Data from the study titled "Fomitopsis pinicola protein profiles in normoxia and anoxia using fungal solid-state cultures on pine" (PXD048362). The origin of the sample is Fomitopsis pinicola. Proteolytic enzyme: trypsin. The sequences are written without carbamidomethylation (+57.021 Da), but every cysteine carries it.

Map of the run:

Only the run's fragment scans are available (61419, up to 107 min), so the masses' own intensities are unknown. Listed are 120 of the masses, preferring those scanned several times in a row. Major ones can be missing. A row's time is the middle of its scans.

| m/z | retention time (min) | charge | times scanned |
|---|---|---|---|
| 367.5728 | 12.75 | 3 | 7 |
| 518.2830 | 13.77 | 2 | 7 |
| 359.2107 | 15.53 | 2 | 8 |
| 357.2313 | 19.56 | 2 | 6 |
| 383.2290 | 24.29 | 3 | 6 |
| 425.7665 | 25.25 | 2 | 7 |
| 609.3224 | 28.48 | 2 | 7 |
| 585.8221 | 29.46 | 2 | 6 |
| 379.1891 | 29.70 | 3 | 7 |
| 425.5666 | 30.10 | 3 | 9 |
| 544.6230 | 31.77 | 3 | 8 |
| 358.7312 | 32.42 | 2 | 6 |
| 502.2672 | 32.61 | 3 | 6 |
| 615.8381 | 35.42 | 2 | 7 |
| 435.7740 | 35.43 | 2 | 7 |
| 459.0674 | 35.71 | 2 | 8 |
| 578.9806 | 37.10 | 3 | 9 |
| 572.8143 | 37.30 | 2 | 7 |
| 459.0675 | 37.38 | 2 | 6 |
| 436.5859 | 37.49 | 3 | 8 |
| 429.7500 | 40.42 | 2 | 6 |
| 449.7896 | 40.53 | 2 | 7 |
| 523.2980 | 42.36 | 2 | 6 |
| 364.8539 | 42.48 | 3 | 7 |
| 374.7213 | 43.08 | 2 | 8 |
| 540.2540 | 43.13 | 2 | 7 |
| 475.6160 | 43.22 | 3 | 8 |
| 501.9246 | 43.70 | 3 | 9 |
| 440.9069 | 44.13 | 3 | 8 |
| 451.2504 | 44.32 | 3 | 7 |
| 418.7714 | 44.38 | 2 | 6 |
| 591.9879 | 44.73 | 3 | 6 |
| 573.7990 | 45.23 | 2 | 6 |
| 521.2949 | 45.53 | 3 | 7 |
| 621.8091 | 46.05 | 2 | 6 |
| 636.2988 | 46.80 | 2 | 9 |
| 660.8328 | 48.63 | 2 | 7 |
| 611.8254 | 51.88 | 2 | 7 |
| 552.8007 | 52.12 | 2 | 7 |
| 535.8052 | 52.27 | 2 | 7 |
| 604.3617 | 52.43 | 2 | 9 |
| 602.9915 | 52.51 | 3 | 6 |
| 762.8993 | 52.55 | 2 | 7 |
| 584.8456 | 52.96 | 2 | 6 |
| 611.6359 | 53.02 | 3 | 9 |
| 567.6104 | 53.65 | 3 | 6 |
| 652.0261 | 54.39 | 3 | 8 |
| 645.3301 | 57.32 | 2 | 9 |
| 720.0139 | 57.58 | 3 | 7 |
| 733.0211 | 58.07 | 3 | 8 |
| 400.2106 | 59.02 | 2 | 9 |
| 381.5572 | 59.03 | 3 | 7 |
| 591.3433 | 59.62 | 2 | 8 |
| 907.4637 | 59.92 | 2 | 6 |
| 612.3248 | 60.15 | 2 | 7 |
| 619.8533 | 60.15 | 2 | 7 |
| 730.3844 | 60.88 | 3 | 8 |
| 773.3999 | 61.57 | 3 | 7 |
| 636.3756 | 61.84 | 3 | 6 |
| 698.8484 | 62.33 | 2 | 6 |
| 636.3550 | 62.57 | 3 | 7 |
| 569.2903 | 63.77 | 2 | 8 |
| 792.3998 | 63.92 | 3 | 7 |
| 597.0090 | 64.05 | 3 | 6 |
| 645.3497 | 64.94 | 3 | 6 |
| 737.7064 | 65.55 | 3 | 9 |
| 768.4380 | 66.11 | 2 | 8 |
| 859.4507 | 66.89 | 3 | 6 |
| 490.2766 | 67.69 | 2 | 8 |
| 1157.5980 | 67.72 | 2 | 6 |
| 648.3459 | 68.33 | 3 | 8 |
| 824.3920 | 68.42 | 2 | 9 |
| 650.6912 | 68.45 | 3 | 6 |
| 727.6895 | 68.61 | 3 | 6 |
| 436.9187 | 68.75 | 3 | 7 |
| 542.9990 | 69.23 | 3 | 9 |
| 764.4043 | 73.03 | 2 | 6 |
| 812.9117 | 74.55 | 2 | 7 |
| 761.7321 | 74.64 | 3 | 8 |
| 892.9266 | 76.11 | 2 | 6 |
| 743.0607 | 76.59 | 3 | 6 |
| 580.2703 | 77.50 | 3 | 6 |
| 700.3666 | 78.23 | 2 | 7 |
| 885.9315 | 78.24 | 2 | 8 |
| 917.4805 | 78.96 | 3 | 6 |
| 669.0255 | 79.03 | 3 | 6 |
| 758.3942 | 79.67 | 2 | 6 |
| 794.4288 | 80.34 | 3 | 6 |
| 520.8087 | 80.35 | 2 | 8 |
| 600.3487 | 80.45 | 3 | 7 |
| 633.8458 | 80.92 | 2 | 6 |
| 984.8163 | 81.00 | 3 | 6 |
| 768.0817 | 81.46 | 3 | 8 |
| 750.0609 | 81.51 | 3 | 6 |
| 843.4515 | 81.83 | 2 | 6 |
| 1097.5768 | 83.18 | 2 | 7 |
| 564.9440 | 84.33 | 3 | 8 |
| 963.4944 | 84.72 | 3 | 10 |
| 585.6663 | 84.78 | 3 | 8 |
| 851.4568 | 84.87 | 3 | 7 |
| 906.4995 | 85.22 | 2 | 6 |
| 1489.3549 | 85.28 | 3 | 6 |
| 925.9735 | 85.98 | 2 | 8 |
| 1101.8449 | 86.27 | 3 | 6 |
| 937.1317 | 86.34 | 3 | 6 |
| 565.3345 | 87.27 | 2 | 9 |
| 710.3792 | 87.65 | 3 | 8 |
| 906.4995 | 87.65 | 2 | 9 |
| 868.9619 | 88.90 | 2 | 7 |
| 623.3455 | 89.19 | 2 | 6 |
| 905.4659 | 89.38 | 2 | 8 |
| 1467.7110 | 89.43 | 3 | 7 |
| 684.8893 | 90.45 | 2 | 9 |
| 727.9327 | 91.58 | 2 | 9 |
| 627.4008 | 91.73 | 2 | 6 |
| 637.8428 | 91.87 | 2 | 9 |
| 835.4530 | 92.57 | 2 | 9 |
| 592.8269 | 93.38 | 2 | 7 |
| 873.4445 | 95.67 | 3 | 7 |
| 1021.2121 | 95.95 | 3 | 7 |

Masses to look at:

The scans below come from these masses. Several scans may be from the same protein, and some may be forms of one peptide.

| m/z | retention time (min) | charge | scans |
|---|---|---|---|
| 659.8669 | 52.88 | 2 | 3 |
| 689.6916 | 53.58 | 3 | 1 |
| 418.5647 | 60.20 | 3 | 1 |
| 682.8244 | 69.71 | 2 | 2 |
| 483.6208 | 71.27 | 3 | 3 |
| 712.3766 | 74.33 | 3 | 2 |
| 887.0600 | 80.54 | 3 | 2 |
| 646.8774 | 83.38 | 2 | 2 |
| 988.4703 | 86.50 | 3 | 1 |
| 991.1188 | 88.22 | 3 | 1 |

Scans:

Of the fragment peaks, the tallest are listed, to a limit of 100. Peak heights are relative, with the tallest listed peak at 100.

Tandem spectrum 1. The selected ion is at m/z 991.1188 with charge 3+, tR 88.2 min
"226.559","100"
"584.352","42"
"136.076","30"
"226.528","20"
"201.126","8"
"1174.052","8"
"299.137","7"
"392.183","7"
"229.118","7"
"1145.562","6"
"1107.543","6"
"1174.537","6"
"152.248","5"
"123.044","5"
Annotated peaks:
584.35  y5
1145.56  y10
229.12  b2
392.18  b3
201.13  a2
136.08  Y immonium
Candidates, best first: {"DLYYAPEEPHGYIDYPFSDDPRAQL": 0.60}
Protein: NADH flavin oxidoreductase/NADH oxidase (FOMPIDRAFT_147664, S8FIH8, Fomitopsis schrenkii), if the peptide is right

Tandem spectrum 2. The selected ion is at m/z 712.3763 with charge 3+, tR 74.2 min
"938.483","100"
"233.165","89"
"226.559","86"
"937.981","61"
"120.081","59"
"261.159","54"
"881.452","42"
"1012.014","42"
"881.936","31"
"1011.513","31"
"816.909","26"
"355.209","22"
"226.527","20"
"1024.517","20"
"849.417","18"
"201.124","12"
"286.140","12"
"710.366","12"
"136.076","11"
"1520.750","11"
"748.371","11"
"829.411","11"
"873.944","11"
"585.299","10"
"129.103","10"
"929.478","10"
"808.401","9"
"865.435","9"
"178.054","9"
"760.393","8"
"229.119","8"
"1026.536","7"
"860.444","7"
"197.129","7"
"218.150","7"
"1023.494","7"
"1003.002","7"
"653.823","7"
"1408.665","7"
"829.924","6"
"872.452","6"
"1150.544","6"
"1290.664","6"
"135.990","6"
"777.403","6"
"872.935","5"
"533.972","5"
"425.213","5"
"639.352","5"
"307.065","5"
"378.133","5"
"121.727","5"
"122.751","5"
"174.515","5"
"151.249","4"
Annotated peaks:
218.15  y2
355.21  y3
585.30  y5
748.37  y6
849.42  y7
425.21  y7 2+
1150.54  y10
653.82  y11 2+
710.37  y12 2+
816.91  y14 2+
881.45  y15 2+
937.98  y16 2+
1011.51  y17 2+
261.16  b2
129.10  y1-H2O
201.12  y2-NH3
808.40  y14-NH3 2+
872.45  y15-H2O 2+
872.94  y15-NH3 2+
929.48  y16-NH3 2+
1003.00  y17-NH3 2+
233.17  a2
120.08  F immonium
136.08  Y immonium
938.48  y16 2+ isotope
1012.01  y17 2+ isotope
Candidates, best first: {"IFLENVIRDSVTYTEHAK": 0.99}
Protein: Histone H4 (DAEQUDRAFT_659702, A0A165UIA0, Daedalea quercina)

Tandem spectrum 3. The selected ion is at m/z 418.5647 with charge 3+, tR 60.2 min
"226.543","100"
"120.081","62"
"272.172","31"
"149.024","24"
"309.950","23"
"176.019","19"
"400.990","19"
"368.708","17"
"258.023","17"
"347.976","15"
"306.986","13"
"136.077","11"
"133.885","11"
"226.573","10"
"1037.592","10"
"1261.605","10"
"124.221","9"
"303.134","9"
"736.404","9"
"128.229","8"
Annotated peaks:
272.17  y2
736.40  y6
368.71  y6 2+
120.08  F immonium
Candidates, best first: {"FAWIHVVEPR": 0.60}
Protein: a variant or close relative of NADH flavin oxidoreductase/NADH oxidase (FOMPIDRAFT_147664, S8FIH8, Fomitopsis schrenkii), if the peptide is right

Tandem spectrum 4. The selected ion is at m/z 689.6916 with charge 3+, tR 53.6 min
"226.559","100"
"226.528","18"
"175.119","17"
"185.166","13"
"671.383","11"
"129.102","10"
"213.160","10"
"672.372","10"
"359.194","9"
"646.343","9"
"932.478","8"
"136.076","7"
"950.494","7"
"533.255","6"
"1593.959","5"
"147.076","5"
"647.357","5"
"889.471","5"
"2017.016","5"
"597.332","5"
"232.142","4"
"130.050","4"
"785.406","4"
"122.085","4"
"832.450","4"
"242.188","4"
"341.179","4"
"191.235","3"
Annotated peaks: -
Candidates, best first: unassigned

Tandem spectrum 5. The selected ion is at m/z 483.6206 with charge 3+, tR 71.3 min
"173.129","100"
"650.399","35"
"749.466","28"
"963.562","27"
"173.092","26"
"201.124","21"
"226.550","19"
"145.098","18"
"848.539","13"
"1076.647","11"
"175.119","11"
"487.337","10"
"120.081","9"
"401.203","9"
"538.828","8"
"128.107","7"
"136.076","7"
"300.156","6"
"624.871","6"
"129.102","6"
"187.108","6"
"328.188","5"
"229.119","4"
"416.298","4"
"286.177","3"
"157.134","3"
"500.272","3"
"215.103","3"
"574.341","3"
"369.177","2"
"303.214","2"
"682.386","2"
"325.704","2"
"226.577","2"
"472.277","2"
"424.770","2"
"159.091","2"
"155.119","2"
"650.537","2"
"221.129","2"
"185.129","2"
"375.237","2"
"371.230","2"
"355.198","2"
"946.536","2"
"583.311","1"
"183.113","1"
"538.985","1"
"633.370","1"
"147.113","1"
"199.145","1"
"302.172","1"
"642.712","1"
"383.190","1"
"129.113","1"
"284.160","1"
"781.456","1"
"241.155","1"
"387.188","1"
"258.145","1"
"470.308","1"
Annotated peaks:
175.12  y1
303.21  y2
416.30  y3
487.34  y4
650.40  y5
325.70  y5 2+
749.47  y6
375.24  y6 2+
848.54  y7
424.77  y7 2+
963.56  y8
1076.65  y9
538.83  y9 2+
574.34  y10 2+
624.87  y11 2+
201.12  b2
302.17  b3
470.31  y4-NH3
633.37  y5-NH3
946.54  y8-NH3
183.11  b2-H2O
284.16  b3-H2O
355.20  b4-H2O
583.31  b6-H2O
682.39  b7-H2O
781.46  b8-H2O
173.13  a2
145.10  int TA-CO
157.13  int AL-CO
173.09  int TA
185.13  int AL
187.11  int DV-CO
199.15  int VV
215.10  int DV
229.12  int LD
286.18  int TAL
300.16  int ALD
328.19  int LDV
401.20  int TALD
129.11  R immonium
136.08  Y immonium
Candidates, best first: {"TVTALDVVYALKR": 0.99}
Protein: Histone H4 (DAEQUDRAFT_659702, A0A165UIA0, Daedalea quercina)

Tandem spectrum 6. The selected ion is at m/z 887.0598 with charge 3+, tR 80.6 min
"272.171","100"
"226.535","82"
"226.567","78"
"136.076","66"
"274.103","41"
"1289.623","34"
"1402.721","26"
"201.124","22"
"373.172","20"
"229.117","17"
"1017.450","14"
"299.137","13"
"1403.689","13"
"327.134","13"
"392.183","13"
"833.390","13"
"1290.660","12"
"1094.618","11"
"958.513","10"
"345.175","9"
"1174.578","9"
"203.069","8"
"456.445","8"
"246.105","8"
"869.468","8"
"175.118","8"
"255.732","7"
Annotated peaks:
175.12  y1
272.17  y2
833.39  y7
1017.45  y17 2+
229.12  b2
392.18  b3
201.12  a2
136.08  Y immonium
Candidates, best first: {"DLYYAPEEPHGYIDYPFSDDPR": 0.90}
Protein: NADH flavin oxidoreductase/NADH oxidase (FOMPIDRAFT_147664, S8FIH8, Fomitopsis schrenkii)

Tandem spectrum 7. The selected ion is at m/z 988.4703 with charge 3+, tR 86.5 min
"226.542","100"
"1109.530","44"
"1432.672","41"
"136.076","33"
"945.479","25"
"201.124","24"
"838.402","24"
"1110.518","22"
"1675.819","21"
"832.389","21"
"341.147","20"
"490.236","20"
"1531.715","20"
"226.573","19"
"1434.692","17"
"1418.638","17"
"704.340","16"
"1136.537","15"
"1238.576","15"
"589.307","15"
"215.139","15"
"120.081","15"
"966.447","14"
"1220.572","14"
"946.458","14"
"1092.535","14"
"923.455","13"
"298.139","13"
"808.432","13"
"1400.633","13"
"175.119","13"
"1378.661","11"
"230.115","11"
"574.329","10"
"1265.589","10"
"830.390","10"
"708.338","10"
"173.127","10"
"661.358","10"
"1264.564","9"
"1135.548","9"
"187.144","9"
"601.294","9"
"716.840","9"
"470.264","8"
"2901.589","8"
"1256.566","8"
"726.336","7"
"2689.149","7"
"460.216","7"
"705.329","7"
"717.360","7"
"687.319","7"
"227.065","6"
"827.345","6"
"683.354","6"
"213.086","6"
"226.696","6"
Annotated peaks:
175.12  y1
490.24  y4
589.31  y5
704.34  y6
832.39  y7
945.48  y8
1092.54  y9
1432.67  y12
716.84  y12 2+
1418.64  b14
1531.72  b15
687.32  y6-NH3
708.34  y12-NH3 2+
1135.55  y20-H2O 2+
1400.63  b14-H2O
341.15  int PDQ
601.29  int PDQFL
120.08  F immonium
136.08  Y immonium
Candidates, best first: {"AGFDGVEIHSANGYLPDQFLQDVSNNR": 0.90}
Protein: NADH flavin oxidoreductase/NADH oxidase (FOMPIDRAFT_147664, S8FIH8, Fomitopsis schrenkii)
Likely also present: TLSSVTQTTVEVDSLYQGEDFSANITR [z=3] - b2 215.14, y5 574.33, y6 661.36, y7 808.43, y8 923.46

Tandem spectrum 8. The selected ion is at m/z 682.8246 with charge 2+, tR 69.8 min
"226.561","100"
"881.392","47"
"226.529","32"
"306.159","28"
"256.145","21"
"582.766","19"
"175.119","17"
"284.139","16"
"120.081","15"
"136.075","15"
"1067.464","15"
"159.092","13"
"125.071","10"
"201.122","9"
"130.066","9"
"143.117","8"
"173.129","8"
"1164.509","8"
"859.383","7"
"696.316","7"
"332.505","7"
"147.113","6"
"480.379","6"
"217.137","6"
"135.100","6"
Annotated peaks:
175.12  y1
306.16  y2
696.32  y5
881.39  y7
1067.46  y8
1164.51  y9
582.77  y9 2+
201.12  b2
173.13  a2
256.15  int PW-CO
284.14  int PW
120.08  F immonium
159.09  W immonium
Candidates, best first: {"LSPWGQFQDMR": 0.99}
Protein: NADH flavin oxidoreductase/NADH oxidase (FOMPIDRAFT_147664, S8FIH8, Fomitopsis schrenkii)

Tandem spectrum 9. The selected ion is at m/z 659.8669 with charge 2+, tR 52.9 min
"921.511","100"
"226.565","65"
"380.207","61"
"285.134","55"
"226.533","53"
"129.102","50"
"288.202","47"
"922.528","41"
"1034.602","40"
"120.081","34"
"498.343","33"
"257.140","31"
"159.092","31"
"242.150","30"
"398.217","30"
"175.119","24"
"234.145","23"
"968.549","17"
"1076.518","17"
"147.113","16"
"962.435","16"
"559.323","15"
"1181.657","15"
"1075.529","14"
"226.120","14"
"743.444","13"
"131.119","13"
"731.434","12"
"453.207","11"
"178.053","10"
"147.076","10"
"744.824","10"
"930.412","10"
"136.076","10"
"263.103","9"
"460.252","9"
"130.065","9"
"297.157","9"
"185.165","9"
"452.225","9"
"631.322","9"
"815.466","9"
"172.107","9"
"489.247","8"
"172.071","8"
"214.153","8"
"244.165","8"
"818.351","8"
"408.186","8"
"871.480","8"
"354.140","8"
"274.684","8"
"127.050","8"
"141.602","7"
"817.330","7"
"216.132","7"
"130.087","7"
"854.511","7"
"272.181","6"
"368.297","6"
Annotated peaks:
175.12  y1
288.20  y2
498.34  y4
921.51  y8
1034.60  y9
1181.66  y10
285.13  b2
398.22  b3
380.21  b3-H2O
257.14  a2
120.08  F immonium
Candidates, best first: {"HFIPNPDLPLR": 0.99}
Protein: NADH flavin oxidoreductase/NADH oxidase (FOMPIDRAFT_147664, S8FIH8, Fomitopsis schrenkii)

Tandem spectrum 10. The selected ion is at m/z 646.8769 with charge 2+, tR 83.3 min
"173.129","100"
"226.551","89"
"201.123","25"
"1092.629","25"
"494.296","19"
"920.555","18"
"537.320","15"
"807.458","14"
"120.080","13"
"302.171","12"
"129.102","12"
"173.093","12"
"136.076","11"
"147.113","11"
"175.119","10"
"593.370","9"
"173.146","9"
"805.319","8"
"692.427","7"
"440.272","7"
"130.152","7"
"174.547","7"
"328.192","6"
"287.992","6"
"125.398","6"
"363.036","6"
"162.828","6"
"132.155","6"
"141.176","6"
Against scan 5, the neutral mass is about 156.10 Da lighter. Shared peaks include that scan's b2 and b3. Moved by the same mass: that scan's y2 to 147.11 (y1 here), y5 to 494.30 (y4 here), y6 to 593.37 (y5 here), y7 to 692.43 (y6 here), y8 to 807.46 (y7 here).
Annotated peaks:
147.11  y1
494.30  y4
593.37  y5
692.43  y6
807.46  y7
920.56  y8
1092.63  y10
201.12  b2
302.17  b3
129.10  y1-H2O
173.13  a2
173.09  int TA
136.08  Y immonium
Candidates, best first: {"TVTALDVVYALK": 0.99}
Protein: Histone H4 (DAEQUDRAFT_659702, A0A165UIA0, Daedalea quercina)

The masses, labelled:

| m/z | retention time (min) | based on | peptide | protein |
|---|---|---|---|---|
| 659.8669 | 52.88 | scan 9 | HFIPNPDLPLR | NADH flavin oxidoreductase/NADH oxidase (S8FIH8) |
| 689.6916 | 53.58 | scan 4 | no label | - |
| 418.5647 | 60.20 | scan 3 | FAWIHVVEPR (uncertain) | a variant or close relative of NADH flavin oxidoreductase/NADH oxidase (S8FIH8), if the peptide is right |
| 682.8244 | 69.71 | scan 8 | LSPWGQFQDMR | NADH flavin oxidoreductase/NADH oxidase (S8FIH8) |
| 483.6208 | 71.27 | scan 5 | TVTALDVVYALKR | Histone H4 (A0A165UIA0) |
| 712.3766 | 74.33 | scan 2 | IFLENVIRDSVTYTEHAK | Histone H4 (A0A165UIA0) |
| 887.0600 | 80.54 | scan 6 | DLYYAPEEPHGYIDYPFSDDPR | NADH flavin oxidoreductase/NADH oxidase (S8FIH8) |
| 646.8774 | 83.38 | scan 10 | TVTALDVVYALK | Histone H4 (A0A165UIA0) |
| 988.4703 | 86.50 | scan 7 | AGFDGVEIHSANGYLPDQFLQDVSNNR | NADH flavin oxidoreductase/NADH oxidase (S8FIH8) |
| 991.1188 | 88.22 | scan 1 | DLYYAPEEPHGYIDYPFSDDPRAQL (uncertain) | NADH flavin oxidoreductase/NADH oxidase (S8FIH8), if the peptide is right |

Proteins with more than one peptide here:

- Scans 2, 5 and 10: 3 peptides of Histone H4 (DAEQUDRAFT_659702, A0A165UIA0, Daedalea quercina). These scans cover residues 64-81 and 84-96 of its 106 residues.
- Scans 6, 7, 8 and 9: 4 peptides of NADH flavin oxidoreductase/NADH oxidase (FOMPIDRAFT_147664, S8FIH8, Fomitopsis schrenkii). These scans cover residues 162-188, 223-233, 318-328 and 341-362 of its 365 residues. Scans 1 and 3 may belong here too.